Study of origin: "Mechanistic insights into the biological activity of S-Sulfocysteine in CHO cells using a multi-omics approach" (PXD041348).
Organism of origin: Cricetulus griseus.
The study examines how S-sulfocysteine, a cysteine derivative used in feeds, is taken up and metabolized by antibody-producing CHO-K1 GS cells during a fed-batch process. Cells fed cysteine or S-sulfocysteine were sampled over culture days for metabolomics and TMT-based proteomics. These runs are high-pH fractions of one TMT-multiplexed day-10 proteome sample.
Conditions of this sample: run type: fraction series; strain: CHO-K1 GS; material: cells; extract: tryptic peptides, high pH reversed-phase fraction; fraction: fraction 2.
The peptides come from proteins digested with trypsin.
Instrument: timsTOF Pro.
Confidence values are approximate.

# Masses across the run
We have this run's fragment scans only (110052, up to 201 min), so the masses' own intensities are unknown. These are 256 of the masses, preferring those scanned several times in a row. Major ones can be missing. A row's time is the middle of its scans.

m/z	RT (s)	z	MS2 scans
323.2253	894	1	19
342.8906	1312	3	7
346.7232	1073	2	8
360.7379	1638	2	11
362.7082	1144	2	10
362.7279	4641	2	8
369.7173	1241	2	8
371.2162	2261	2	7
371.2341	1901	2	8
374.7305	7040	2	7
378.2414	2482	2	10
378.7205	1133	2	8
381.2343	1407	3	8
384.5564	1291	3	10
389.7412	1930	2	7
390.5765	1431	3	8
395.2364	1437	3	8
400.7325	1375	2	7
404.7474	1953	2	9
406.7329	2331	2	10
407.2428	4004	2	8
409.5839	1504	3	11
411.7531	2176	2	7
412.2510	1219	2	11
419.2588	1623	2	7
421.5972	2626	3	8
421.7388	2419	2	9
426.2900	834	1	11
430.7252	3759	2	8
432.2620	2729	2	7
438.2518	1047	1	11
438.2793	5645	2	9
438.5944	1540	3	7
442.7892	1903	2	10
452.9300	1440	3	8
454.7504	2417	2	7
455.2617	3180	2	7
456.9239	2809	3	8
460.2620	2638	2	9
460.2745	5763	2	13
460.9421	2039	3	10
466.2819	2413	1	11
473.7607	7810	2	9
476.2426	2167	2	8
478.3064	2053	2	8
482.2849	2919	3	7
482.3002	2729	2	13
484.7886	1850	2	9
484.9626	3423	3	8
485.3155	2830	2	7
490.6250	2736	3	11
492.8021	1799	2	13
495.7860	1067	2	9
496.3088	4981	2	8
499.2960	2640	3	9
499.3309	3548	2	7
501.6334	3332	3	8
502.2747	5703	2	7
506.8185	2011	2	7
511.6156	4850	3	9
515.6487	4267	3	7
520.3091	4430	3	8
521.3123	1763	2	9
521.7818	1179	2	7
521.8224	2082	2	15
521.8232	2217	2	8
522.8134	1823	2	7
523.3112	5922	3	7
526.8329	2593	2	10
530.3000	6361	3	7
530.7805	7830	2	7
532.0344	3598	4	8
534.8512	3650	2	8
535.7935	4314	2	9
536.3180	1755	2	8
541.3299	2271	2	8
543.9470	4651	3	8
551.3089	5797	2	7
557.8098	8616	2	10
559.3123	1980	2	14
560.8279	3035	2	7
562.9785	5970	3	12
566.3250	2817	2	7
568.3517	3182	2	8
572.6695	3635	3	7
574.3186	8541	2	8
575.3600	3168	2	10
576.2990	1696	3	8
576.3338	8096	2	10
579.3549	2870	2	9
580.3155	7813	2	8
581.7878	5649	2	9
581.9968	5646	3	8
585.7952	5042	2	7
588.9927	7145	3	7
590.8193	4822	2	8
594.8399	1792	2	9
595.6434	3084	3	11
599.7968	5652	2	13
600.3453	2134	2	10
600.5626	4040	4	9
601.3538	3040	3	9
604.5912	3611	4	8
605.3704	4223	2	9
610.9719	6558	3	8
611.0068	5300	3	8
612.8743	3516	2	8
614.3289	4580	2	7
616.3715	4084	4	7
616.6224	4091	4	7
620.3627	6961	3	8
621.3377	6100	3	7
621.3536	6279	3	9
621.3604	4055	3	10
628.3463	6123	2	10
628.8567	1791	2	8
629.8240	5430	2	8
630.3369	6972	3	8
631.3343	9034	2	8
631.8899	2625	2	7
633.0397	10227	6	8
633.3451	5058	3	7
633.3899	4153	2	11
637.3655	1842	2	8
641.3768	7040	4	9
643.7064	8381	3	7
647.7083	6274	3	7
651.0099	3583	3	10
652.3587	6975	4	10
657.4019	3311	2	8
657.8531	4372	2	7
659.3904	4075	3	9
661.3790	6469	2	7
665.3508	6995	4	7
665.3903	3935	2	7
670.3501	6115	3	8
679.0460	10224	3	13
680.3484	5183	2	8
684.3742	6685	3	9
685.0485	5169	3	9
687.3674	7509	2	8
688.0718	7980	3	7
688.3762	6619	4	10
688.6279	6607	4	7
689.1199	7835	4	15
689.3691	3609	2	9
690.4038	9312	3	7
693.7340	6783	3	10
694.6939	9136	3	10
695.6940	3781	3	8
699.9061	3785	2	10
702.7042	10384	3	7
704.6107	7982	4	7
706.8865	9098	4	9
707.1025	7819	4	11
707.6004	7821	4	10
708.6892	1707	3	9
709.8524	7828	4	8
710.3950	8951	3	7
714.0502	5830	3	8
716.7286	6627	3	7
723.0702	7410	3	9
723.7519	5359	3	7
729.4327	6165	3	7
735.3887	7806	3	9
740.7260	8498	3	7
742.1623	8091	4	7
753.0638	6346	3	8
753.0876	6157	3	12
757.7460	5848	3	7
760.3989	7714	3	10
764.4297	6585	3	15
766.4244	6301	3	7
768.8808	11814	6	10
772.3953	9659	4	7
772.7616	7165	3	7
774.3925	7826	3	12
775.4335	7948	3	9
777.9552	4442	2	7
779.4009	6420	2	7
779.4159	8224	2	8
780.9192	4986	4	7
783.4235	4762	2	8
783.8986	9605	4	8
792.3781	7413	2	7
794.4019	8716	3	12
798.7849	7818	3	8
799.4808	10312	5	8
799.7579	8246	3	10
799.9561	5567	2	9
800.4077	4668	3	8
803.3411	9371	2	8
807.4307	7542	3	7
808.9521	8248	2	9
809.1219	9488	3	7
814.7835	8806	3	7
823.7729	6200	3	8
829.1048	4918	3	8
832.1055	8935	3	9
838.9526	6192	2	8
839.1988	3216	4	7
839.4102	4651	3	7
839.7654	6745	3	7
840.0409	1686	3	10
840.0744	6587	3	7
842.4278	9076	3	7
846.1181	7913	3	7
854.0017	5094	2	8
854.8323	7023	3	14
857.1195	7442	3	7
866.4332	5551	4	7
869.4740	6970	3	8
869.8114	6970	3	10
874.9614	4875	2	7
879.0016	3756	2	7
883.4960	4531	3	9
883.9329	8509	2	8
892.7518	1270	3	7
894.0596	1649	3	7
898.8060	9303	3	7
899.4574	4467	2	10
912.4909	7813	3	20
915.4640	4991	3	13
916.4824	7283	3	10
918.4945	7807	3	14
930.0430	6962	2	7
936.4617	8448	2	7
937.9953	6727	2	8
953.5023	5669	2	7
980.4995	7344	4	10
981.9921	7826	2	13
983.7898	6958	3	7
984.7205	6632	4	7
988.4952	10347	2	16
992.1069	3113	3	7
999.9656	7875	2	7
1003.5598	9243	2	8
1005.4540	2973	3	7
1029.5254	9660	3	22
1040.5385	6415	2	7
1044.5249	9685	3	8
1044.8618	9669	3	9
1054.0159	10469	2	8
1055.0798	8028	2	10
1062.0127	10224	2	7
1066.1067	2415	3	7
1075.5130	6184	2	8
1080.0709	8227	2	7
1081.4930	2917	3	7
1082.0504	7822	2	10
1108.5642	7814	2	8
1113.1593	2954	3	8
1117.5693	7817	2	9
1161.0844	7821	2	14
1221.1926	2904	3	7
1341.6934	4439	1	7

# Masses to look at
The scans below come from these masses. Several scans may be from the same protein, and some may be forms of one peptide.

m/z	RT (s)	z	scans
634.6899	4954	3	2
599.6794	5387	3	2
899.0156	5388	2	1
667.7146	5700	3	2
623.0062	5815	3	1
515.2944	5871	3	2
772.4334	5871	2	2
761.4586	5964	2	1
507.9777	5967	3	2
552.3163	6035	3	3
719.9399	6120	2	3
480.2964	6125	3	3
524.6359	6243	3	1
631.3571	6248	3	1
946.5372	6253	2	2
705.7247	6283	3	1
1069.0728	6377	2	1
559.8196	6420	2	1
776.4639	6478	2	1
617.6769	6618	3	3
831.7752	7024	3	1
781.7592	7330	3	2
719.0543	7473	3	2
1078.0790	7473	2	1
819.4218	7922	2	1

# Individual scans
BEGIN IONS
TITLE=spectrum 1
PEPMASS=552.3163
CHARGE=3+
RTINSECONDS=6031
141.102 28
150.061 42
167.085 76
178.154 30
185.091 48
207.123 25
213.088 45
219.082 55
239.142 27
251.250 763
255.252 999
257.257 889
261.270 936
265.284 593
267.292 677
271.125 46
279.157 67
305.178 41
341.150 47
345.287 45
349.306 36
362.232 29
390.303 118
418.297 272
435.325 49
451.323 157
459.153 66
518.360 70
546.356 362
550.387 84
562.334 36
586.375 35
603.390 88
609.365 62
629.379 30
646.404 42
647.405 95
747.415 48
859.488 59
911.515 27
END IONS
Ions assigned: y1 = 451.32; y2 = 550.39; b1 = 418.30; b2 = 546.36; b3 = 647.41; b5 = 859.49; a1 = 390.30; a2 = 518.36
Leading candidate: (tmtpro)-IQTPDMDVK(tmtpro) - 99%

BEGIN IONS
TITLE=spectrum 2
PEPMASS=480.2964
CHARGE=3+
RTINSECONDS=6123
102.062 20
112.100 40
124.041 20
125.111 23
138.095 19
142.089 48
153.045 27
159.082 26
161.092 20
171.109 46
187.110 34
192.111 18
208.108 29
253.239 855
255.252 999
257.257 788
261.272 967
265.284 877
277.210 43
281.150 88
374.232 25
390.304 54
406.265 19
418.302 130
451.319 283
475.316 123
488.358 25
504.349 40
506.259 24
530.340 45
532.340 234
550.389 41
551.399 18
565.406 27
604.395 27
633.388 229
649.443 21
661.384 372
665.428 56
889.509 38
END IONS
Ions assigned: y1 = 451.32; y2 = 550.39; y3 = 665.43; b1 = 418.30; b2 = 475.32; b3 = 532.34; b4 = 661.38; b6 = 889.51; a1 = 390.30; a3 = 504.35; a4 = 633.39
Leading candidate: (tmtpro)-LGGELDVK(tmtpro) - 99%

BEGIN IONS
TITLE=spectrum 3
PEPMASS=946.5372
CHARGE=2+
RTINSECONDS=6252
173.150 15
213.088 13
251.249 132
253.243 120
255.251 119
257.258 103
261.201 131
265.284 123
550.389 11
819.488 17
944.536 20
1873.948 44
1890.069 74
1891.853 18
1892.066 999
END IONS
Ions assigned: y2 = 550.39; y5 = 819.49; b6 = 944.54; parent = 1892.07
Leading candidate: (tmtpro)-SPDINIEGPDVK(tmtpro) - 85% or other - 15%

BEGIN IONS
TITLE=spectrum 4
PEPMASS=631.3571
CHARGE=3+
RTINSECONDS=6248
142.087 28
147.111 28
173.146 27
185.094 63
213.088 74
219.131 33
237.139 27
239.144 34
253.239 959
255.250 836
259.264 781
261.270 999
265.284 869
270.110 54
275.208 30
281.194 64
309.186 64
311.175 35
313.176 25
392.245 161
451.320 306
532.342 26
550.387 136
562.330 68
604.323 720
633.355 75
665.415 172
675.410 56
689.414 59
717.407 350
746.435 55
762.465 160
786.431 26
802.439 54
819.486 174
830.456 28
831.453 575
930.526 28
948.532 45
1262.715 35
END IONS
Ions assigned: y1 = 451.32; y2 = 550.39; y3 = 665.42; y4 = 762.47; y5 = 819.49; y6 = 948.53; b1 = 392.25; b3 = 604.32; b4 = 717.41; b5 = 831.45; y6-H2O = 930.53; a4 = 689.41; internal-GPD = 270.11
Leading candidate: (tmtpro)-SPDINIEGPDVK(tmtpro) - 99%

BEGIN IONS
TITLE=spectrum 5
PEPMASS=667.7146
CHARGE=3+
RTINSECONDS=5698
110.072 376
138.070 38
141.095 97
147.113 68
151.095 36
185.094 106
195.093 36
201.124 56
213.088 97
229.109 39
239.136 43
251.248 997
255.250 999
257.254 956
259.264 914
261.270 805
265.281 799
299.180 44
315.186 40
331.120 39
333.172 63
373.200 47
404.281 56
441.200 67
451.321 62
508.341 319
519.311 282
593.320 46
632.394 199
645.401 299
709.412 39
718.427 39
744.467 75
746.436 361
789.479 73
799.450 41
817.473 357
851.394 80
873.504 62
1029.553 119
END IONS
Ions assigned: y1 = 451.32; y2 = 508.34; y3 = 645.40; y4 = 744.47; y5 = 873.50; b1 = 404.28; b2 = 519.31; b3 = 632.39; b4 = 746.44; b5 = 817.47; b7 = 1029.55; a5 = 789.48; internal-PDVE = 441.20; H immonium = 110.07
Leading candidate: (tmtpro)-VDINAPDVEVHGK(tmtpro) - 99%

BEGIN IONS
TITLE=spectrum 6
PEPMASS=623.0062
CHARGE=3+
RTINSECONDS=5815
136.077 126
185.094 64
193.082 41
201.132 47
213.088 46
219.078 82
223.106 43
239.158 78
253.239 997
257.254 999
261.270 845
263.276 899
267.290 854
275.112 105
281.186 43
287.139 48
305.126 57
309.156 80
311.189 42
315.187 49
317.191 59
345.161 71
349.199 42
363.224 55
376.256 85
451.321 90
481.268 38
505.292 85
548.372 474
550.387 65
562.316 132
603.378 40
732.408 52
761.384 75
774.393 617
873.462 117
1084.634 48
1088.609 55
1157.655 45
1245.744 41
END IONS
Ions assigned: y1 = 451.32; y2 = 548.37; b1 = 376.26; b2 = 505.29; b3 = 562.32; b5 = 774.39; b6 = 873.46
Leading candidate: (tmtpro)-AEGPDVAM(ox)DLPK(tmtpro) - 99%

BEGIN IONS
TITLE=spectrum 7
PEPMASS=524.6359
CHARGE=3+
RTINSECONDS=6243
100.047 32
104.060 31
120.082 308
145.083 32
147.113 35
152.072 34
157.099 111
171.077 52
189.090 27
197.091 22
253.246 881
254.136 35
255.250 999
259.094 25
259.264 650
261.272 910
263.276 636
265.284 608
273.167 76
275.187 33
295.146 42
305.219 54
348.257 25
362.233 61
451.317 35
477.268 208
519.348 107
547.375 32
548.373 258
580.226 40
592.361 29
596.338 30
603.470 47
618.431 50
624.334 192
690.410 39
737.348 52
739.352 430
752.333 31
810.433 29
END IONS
Ions assigned: y1 = 451.32; y2 = 548.37; b1 = 362.23; b2 = 477.27; b3 = 624.33; b4 = 739.35; a3 = 596.34; F immonium = 120.08
Leading candidate: (tmtpro)-GDFDVSVPK(tmtpro) - 99%

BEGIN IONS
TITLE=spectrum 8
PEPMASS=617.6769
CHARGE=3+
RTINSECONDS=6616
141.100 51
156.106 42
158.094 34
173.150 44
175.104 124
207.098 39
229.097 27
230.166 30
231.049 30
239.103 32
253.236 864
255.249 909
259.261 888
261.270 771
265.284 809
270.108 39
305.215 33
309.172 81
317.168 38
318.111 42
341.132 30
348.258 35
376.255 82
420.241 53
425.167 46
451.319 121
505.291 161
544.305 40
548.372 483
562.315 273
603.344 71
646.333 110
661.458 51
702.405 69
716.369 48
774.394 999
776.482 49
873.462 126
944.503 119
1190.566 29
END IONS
Against scan 6, this peptide measures about 15.99 Da lighter. Recurring here: scan 6's b1, b2, b3, b5, b6, y1 and y2.
Ions assigned: y1 = 451.32; y2 = 548.37; y3 = 661.46; y4 = 776.48; b1 = 376.26; b2 = 505.29; b3 = 562.32; b5 = 774.39; b6 = 873.46; b7 = 944.50; b9 = 1190.57; b3-H2O = 544.31; a1 = 348.26; internal-GPD = 270.11; internal-AMD = 318.11; intact tag = 305.22
Leading candidate: (tmtpro)-AEGPDVAMDLPK(tmtpro) - 99%

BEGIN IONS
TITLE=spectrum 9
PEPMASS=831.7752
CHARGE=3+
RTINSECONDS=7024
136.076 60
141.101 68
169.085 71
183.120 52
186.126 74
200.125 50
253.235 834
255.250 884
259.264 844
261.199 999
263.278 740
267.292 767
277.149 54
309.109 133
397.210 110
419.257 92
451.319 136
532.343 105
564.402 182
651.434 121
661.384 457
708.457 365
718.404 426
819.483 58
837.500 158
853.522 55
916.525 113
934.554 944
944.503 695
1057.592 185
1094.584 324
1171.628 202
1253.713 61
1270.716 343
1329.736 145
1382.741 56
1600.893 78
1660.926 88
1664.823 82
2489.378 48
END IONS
Ions assigned: y1 = 451.32; y2 = 564.40; y3 = 651.43; y4 = 708.46; y5 = 837.50; y6 = 934.55; y7 = 1094.58; b1 = 419.26; b2 = 532.34; b3 = 661.38; b4 = 718.40; b6 = 944.50; b7 = 1057.59; b8 = 1171.63; y5-H2O = 819.48; internal-IEGP = 397.21
Leading candidate: (tmtpro)-NIEGPELNVEC(cam)PEGSLK(tmtpro) - 99%

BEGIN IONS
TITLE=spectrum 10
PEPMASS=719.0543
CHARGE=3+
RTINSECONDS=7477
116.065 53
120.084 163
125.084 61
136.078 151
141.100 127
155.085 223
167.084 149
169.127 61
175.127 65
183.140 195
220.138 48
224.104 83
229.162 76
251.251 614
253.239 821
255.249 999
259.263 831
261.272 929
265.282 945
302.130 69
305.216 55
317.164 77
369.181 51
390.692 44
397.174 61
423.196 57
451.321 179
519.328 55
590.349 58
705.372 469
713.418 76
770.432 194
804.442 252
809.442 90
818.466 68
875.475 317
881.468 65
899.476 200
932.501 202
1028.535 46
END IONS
Ions assigned: y1 = 451.32; y3 = 713.42; y4 = 770.43; y5 = 899.48; b3 = 590.35; b4 = 705.37; b5 = 804.44; b6 = 875.48; b7 = 932.50; y5-H2O = 881.47; intact tag = 305.22
Leading candidate: (tmtpro)-GDLDVAGPNLEGDFK(tmtpro) - 99%

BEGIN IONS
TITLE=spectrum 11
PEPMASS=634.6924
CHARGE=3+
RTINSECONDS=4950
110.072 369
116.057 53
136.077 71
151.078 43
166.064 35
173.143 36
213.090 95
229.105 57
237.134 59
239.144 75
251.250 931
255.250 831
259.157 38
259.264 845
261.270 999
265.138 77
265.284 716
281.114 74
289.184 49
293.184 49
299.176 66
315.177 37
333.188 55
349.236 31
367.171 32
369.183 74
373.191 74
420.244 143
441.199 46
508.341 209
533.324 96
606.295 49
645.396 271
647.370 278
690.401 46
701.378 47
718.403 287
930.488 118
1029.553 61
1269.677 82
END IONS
Against scan 5, this peptide measures about 99.07 Da lighter. The peaks in common include that scan's y2 and y3. Shifted by that mass: that scan's b2 to 420.24 (b1 here), b3 to 533.32 (b2 here), b4 to 647.37 (b3 here), b5 to 718.40 (b4 here), b7 to 930.49 (b6 here).
Ions assigned: y2 = 508.34; y3 = 645.40; b1 = 420.24; b2 = 533.32; b3 = 647.37; b4 = 718.40; b6 = 930.49; b7 = 1029.55; b4-NH3 = 701.38; internal-PDVE = 441.20; H immonium = 110.07
Leading candidate: (tmtpro)-DINAPDVEVHGK(tmtpro) - 99%

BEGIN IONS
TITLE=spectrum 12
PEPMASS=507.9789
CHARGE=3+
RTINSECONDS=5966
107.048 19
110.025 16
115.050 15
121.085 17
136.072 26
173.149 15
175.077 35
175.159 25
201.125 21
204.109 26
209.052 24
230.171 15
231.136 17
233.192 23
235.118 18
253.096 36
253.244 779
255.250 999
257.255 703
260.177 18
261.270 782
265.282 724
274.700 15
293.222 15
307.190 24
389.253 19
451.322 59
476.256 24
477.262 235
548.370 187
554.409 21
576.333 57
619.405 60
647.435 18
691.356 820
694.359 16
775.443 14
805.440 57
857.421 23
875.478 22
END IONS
Ions assigned: y1 = 451.32; y2 = 548.37; y3 = 647.44; b2 = 477.26; b3 = 576.33; b4 = 691.36; b6 = 875.48
Leading candidate: (tmtpro)-GDVDLAVPK(tmtpro) - 99%

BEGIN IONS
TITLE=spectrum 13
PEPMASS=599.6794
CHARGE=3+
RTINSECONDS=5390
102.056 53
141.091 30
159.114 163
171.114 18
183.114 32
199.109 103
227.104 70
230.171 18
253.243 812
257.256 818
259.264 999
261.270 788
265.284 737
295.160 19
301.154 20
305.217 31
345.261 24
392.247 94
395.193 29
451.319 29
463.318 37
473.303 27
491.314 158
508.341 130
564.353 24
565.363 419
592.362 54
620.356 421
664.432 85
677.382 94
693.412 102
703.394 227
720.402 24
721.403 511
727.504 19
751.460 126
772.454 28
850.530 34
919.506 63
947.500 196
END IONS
Ions assigned: y1 = 451.32; y2 = 508.34; y3 = 565.36; y4 = 664.43; y5 = 751.46; y6 = 850.53; y11 2+ = 703.39; b1 = 392.25; b2 = 491.31; b3 = 620.36; b4 = 721.40; b6 = 947.50; b2-H2O = 473.30; a2 = 463.32; a3 = 592.36; a4 = 693.41; a6 = 919.51; E immonium = 102.06
Leading candidate: (tmtpro)-SVETPEVSVGGK(tmtpro) - 99%

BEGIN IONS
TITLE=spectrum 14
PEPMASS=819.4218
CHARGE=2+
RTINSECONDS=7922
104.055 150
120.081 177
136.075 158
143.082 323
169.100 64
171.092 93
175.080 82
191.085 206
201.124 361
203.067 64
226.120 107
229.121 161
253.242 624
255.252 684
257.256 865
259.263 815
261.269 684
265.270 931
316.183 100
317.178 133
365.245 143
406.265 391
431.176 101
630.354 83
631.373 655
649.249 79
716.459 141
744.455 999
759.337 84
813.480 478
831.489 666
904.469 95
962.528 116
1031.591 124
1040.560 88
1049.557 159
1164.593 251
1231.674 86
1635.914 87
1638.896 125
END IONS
Ions assigned: b1 = 406.27; b3 = 631.37; b4 = 744.46; b5 = 831.49; b6 = 962.53; b7 = 1049.56; b8 = 1164.59; y2-NH3 = 229.12; b5-H2O = 813.48; a4 = 716.46; internal-SDID = 431.18; M immonium = 104.06
Leading candidate: (tmtpro)-TPQISMSDIDLN - 99%

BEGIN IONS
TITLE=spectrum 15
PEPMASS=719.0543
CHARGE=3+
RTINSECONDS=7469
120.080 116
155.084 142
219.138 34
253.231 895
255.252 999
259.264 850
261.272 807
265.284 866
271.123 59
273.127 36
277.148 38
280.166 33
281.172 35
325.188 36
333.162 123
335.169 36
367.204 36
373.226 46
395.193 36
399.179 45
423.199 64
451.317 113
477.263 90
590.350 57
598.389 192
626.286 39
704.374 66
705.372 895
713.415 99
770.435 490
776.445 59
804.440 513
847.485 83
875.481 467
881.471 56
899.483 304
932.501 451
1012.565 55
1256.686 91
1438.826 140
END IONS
Same precursor as scan 10 and at about the same time. The peaks in common include scan 10's b4, b5, b6, b7, y1, y3, y4 and y5.
Ions assigned: y1 = 451.32; y2 = 598.39; y3 = 713.42; y4 = 770.44; y5 = 899.48; y6 = 1012.57; b2 = 477.26; b3 = 590.35; b4 = 705.37; b5 = 804.44; b6 = 875.48; b7 = 932.50; b10 = 1256.69; y5-H2O = 881.47; a5 = 776.45; a6 = 847.49; internal-PNL = 325.19; F immonium = 120.08
Leading candidate: (tmtpro)-GDLDVAGPNLEGDFK(tmtpro) - 99%

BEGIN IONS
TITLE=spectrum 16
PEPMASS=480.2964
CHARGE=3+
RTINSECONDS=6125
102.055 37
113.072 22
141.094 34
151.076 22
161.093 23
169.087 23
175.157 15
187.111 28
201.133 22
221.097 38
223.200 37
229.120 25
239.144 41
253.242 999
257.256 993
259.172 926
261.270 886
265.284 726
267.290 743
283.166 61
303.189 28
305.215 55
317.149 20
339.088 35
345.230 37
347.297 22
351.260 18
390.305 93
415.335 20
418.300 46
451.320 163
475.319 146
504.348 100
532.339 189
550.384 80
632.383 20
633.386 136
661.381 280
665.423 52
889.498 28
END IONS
Same precursor as scan 2 and at about the same time. The peaks in common include that scan's b1, b2, b3, b4, b6, y1, y2 and y3.
Ions assigned: y1 = 451.32; y2 = 550.38; y3 = 665.42; b1 = 418.30; b2 = 475.32; b3 = 532.34; b4 = 661.38; b6 = 889.50; a1 = 390.31; a3 = 504.35; a4 = 633.39; E immonium = 102.06; intact tag = 305.22
Leading candidate: (tmtpro)-LGGELDVK(tmtpro) - 99%

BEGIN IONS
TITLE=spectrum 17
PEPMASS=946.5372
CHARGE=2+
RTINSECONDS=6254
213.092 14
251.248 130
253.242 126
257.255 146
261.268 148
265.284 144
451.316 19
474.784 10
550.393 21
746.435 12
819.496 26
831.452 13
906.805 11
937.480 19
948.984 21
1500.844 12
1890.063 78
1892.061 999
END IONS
The same neutral mass as scan 4, in a different charge state and at about the same time. Recurring here: scan 4's b5, y1, y2 and y5.
Ions assigned: y1 = 451.32; y2 = 550.39; y5 = 819.50; y11 = 1500.84; b5 = 831.45
Leading candidate: (tmtpro)-SPDINIEGPDVK(tmtpro) - 90%

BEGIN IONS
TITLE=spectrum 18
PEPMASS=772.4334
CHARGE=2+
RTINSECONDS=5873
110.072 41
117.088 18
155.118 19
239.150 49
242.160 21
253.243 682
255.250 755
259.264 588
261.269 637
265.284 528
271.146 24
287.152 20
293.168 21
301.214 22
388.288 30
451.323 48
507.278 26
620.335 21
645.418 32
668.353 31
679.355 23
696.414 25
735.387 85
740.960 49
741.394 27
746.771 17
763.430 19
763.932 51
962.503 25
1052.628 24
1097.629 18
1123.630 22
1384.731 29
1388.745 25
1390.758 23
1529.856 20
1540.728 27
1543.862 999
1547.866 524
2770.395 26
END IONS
Ions assigned: y1 = 451.32; y3 = 696.41; b2 = 507.28; b4 = 735.39; b6 = 962.50; parent-H2O 2+ = 763.43; parent-NH3 2+ = 763.93
Leading candidate: (tmtpro)-SDIDLNMK(tmtpro) - 65% or other - 35%

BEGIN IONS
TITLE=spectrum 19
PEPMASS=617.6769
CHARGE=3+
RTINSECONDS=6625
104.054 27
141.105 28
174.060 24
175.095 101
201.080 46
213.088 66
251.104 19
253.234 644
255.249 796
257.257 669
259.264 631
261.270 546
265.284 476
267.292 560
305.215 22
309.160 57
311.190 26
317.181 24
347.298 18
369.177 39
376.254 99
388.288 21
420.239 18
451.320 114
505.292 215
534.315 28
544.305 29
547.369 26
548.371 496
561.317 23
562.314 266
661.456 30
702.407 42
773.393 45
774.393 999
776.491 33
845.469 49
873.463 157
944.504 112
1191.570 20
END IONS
Same precursor as scan 8 and at about the same time. Recurring here: scan 8's b3, b5, b6, b7, y1, y2, y3 and y4.
Ions assigned: y1 = 451.32; y2 = 548.37; y3 = 661.46; y4 = 776.49; b1 = 376.25; b2 = 505.29; b3 = 562.31; b5 = 774.39; b6 = 873.46; b7 = 944.50; b3-H2O = 544.31; a3 = 534.32; a6 = 845.47; internal-GPDV = 369.18; M immonium = 104.05; intact tag = 305.22
Leading candidate: (tmtpro)-AEGPDVAMDLPK(tmtpro) - 99%

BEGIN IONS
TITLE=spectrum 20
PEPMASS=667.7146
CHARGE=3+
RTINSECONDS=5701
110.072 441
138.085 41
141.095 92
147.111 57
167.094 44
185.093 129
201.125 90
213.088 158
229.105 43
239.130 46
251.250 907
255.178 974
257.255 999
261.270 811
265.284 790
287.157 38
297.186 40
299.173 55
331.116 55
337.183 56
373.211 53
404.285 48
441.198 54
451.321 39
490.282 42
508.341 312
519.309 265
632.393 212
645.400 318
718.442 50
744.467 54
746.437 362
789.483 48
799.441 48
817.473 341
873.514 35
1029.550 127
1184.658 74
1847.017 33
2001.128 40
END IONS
The same precursor as scan 5 and at about the same time. Recurring here: that scan's b4, b5, b7, y1, y2, y3, y4 and y5.
Ions assigned: y1 = 451.32; y2 = 508.34; y3 = 645.40; y4 = 744.47; y5 = 873.51; y8 = 1184.66; b1 = 404.29; b2 = 519.31; b3 = 632.39; b4 = 746.44; b5 = 817.47; b7 = 1029.55; a4 = 718.44; a5 = 789.48; parent = 2001.13; internal-INA = 299.17; internal-PDVE = 441.20; H immonium = 110.07
Leading candidate: (tmtpro)-VDINAPDVEVHGK(tmtpro) - 99%

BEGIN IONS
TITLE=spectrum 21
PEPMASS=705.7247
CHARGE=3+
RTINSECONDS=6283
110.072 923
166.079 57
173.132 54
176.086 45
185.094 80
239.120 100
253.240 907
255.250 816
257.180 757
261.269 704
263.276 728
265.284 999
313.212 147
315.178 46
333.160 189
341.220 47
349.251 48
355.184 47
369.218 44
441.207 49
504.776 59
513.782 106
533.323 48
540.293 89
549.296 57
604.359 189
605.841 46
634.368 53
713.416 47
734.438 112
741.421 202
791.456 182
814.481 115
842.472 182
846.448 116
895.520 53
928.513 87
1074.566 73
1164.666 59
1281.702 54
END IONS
Ions assigned: y4 = 734.44; y5 = 791.46; y6 = 928.51; b2 = 533.32; b3 = 634.37; b5 = 846.45; b7 = 1074.57; b4-H2O = 713.42; H immonium = 110.07
Leading candidate: (tmtpro)-IDTPDIDIHGPEGK(tmtpro) - 90%

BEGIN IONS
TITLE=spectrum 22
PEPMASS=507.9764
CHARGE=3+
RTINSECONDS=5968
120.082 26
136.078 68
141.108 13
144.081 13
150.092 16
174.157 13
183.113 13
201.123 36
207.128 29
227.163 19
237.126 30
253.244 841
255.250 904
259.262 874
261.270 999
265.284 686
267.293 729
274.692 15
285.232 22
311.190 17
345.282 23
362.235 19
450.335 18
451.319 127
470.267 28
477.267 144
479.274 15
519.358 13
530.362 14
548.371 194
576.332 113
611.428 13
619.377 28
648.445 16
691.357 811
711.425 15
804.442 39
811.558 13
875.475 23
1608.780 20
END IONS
The same precursor as scan 12 and at about the same time. Shared peaks include that scan's b2, b3, b4, b6, y1 and y2.
Ions assigned: y1 = 451.32; y2 = 548.37; y2 2+ = 274.69; b1 = 362.24; b2 = 477.27; b3 = 576.33; b4 = 691.36; b5 = 804.44; b6 = 875.48; y2-H2O = 530.36
Leading candidate: (tmtpro)-GDVDLAVPK(tmtpro) - 99%

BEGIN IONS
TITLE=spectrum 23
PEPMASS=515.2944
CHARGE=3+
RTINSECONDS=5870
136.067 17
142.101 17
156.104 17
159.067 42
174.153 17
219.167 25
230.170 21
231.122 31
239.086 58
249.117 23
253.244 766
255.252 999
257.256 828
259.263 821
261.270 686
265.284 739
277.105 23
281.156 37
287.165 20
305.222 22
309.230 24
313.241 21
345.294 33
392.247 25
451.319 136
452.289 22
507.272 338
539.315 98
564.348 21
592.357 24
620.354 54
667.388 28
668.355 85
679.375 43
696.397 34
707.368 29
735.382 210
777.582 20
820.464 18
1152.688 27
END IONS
Ions assigned: y1 = 451.32; y3 = 696.40; b1 = 392.25; b2 = 507.27; b3 = 620.35; b4 = 735.38; y2-H2O = 564.35; y3-NH3 = 679.38; a3 = 592.36
Leading candidate: (tmtpro)-SDIDLNMK(tmtpro) - 90%

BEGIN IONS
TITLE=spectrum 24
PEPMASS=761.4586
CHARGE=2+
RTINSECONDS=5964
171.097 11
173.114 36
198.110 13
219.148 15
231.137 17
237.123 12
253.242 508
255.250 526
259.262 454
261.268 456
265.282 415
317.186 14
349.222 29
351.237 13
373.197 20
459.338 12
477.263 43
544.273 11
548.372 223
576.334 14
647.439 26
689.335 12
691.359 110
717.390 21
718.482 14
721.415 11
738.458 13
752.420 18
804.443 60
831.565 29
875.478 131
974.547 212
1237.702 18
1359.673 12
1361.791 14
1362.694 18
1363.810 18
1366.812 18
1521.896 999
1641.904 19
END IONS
The same neutral mass as scan 22, in a different charge state and at about the same time. Recurring here: scan 22's b2, b3, b4, b5, b6 and y2.
Ions assigned: y2 = 548.37; y3 = 647.44; y4 = 718.48; y5 = 831.57; b2 = 477.26; b3 = 576.33; b4 = 691.36; b5 = 804.44; b6 = 875.48; b7 = 974.55
Leading candidate: (tmtpro)-GDVDLAVPK(tmtpro) - 99%

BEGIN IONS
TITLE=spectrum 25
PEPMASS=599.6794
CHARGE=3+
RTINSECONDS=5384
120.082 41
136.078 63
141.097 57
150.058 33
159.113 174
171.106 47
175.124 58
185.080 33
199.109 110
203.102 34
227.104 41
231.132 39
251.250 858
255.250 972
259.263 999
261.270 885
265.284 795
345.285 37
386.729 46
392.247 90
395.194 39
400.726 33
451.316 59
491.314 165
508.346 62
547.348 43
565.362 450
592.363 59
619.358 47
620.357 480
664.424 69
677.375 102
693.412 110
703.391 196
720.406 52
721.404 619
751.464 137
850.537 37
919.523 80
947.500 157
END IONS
Same precursor as scan 13 and at about the same time. Shared peaks include that scan's b6, y1, y2, y3, y4, y5, y6 and y11 2+.
Ions assigned: y1 = 451.32; y2 = 508.35; y3 = 565.36; y4 = 664.42; y5 = 751.46; y6 = 850.54; y11 2+ = 703.39; b1 = 392.25; b2 = 491.31; b3 = 620.36; b4 = 721.40; b6 = 947.50; y3-H2O = 547.35; a3 = 592.36; a4 = 693.41
Leading candidate: (tmtpro)-SVETPEVSVGGK(tmtpro) - 99%

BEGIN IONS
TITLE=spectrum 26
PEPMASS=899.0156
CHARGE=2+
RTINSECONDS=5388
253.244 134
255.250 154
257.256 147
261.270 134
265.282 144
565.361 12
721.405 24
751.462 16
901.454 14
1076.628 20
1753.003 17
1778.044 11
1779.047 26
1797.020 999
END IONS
Same neutral mass as scan 13, in a different charge state and at about the same time. Recurring here: scan 13's b4, y3 and y5.
Ions assigned: y3 = 565.36; y5 = 751.46; y8 = 1076.63; b4 = 721.41; parent = 1797.02
Leading candidate: (tmtpro)-SVETPEVSVGGK(tmtpro) - 90%

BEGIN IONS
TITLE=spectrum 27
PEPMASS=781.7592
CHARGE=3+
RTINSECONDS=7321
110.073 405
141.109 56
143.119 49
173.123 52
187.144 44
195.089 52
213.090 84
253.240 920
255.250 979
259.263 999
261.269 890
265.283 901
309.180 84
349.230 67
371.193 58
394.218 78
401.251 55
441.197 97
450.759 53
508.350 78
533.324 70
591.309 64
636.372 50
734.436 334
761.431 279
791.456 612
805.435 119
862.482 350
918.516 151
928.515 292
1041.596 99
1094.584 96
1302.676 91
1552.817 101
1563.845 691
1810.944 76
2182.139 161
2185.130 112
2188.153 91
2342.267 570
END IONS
Compared with scan 21, the neutral mass is about 228.10 Da heavier. The peaks in common include that scan's b2, y4, y5 and y6. Moved by the same mass: that scan's b3 to 862.48 (b5 here), b7 to 1302.68 (b9 here).
Ions assigned: y4 = 734.44; y5 = 791.46; y6 = 928.52; y7 = 1041.60; y14 = 1810.94; b2 = 533.32; b4 = 761.43; b5 = 862.48; b9 = 1302.68; b11 = 1552.82; internal-PDID = 441.20; H immonium = 110.07
Leading candidate: (tmtpro)-LDIDTPDIDIHGPEGK(tmtpro) - 99%

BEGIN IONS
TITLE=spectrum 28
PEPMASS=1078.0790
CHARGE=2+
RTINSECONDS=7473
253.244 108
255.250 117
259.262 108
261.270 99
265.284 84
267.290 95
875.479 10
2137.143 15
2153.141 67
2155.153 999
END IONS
Ions assigned: b6 = 875.48; parent = 2155.15
Leading candidate: (tmtpro)-GDLDVAGPNLEGDFK(tmtpro) - 60% or other - 40%

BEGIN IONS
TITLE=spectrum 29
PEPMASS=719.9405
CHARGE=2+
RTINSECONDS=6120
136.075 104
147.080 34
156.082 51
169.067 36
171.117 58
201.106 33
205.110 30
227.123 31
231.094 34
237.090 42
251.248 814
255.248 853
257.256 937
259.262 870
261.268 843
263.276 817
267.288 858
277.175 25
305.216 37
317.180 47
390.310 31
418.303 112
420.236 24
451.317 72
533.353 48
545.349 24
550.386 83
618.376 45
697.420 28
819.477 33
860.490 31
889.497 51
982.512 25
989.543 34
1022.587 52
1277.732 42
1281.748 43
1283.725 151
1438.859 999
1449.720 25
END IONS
Same neutral mass as scan 2, in a different charge state and at about the same time. Recurring here: scan 2's b1, b6, y1 and y2.
Ions assigned: y1 = 451.32; y2 = 550.39; b1 = 418.30; b6 = 889.50; y2-NH3 = 533.35; a1 = 390.31; intact tag = 305.22
Leading candidate: (tmtpro)-LGGELDVK(tmtpro) - 90%

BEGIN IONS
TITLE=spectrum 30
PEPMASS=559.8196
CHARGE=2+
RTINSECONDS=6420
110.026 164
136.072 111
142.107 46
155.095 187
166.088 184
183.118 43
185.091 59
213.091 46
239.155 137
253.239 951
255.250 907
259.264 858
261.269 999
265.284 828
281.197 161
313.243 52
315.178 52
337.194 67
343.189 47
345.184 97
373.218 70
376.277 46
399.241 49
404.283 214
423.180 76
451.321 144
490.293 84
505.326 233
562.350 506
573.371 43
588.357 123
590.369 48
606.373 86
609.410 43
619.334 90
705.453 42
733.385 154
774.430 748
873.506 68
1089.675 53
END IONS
Ions assigned: b1 = 404.28; b2 = 505.33; b3 = 562.35; b5 = 774.43; b6 = 873.51
Leading candidate: (tmtpro)-VTGPDVNL - 98%

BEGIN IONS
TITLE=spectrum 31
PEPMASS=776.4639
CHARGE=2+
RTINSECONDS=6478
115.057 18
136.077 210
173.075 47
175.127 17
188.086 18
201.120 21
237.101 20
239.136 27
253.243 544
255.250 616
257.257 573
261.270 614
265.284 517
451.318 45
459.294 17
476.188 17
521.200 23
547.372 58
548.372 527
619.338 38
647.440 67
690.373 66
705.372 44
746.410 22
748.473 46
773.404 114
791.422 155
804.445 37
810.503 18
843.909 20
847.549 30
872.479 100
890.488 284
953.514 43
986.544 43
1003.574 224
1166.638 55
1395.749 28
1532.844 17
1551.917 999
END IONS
Ions assigned: y1 = 451.32; y2 = 548.37; y5 = 847.55; b4 = 705.37; b5 = 804.45; b7-H2O = 986.54; parent = 1551.92
Leading candidate: (tmtpro)-GDLDVSIPK(tmtpro) - 90%

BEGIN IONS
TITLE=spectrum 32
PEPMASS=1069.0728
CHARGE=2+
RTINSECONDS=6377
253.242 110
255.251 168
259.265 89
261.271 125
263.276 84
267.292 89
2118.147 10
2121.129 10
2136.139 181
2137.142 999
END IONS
Ions assigned: parent = 2137.14
Leading candidate: (tmtpro)-GPELNVEC(cam)PEGSLK(tmtpro) - 60% or other - 40%

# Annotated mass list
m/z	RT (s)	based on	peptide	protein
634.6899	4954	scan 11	(tmtpro)-DINAPDVEVHGK(tmtpro)	Ahnak
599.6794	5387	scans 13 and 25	(tmtpro)-SVETPEVSVGGK(tmtpro)	Ahnak
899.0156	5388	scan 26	(tmtpro)-SVETPEVSVGGK(tmtpro)	Ahnak
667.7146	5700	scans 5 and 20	(tmtpro)-VDINAPDVEVHGK(tmtpro)	Ahnak
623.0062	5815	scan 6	(tmtpro)-AEGPDVAM(ox)DLPK(tmtpro)	Ahnak
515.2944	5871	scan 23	(tmtpro)-SDIDLNMK(tmtpro)	Ahnak
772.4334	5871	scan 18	(tmtpro)-SDIDLNMK(tmtpro) (uncertain)	Ahnak, if the peptide is right
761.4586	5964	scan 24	(tmtpro)-GDVDLAVPK(tmtpro)	Ahnak
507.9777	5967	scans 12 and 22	(tmtpro)-GDVDLAVPK(tmtpro)	Ahnak
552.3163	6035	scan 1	(tmtpro)-IQTPDMDVK(tmtpro)	Ahnak
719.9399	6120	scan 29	(tmtpro)-LGGELDVK(tmtpro)	Ahnak
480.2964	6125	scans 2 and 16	(tmtpro)-LGGELDVK(tmtpro)	Ahnak
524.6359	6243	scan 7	(tmtpro)-GDFDVSVPK(tmtpro)	Ahnak
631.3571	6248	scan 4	(tmtpro)-SPDINIEGPDVK(tmtpro)	Ahnak
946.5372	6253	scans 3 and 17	(tmtpro)-SPDINIEGPDVK(tmtpro)	Ahnak
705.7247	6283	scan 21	(tmtpro)-IDTPDIDIHGPEGK(tmtpro)	Ahnak
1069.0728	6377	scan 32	(tmtpro)-GPELNVEC(cam)PEGSLK(tmtpro) (uncertain)	Ahnak, if the peptide is right
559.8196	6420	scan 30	(tmtpro)-VTGPDVNL	Ahnak
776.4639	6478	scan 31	(tmtpro)-GDLDVSIPK(tmtpro)	Ahnak
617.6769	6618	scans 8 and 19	(tmtpro)-AEGPDVAMDLPK(tmtpro)	Ahnak
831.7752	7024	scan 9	(tmtpro)-NIEGPELNVEC(cam)PEGSLK(tmtpro)	Ahnak
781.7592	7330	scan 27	(tmtpro)-LDIDTPDIDIHGPEGK(tmtpro)	Ahnak
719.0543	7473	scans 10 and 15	(tmtpro)-GDLDVAGPNLEGDFK(tmtpro)	Ahnak
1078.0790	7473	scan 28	(tmtpro)-GDLDVAGPNLEGDFK(tmtpro) (uncertain)	Ahnak, if the peptide is right
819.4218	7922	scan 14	(tmtpro)-TPQISMSDIDLN	Ahnak

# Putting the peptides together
- Scans 1, 2, 3, 4, 5, 6, 7, 8, 9, 10, 11, 12, 13, 14, 15, 16, 17, 19, 20, 21, 22, 23, 24, 25, 26, 27, 29, 30 and 31: 17 peptides of Neuroblast differentiation-associated protein AHNAK isoform X20 (Ahnak, A0A9J7GVT0). These scans cover residues 3179-3187, 3200-3212, 3246-3260, 3304-3315, 3326-3342, 3907-3920, 4156-4164, 4197-4210, 4216-4224, 4241-4256, 4544-4552, 4595-4602, 4616-4623, 4640-4651 and 4686-4697 of its 5551 residues. Scans 18, 28 and 32 may belong here too.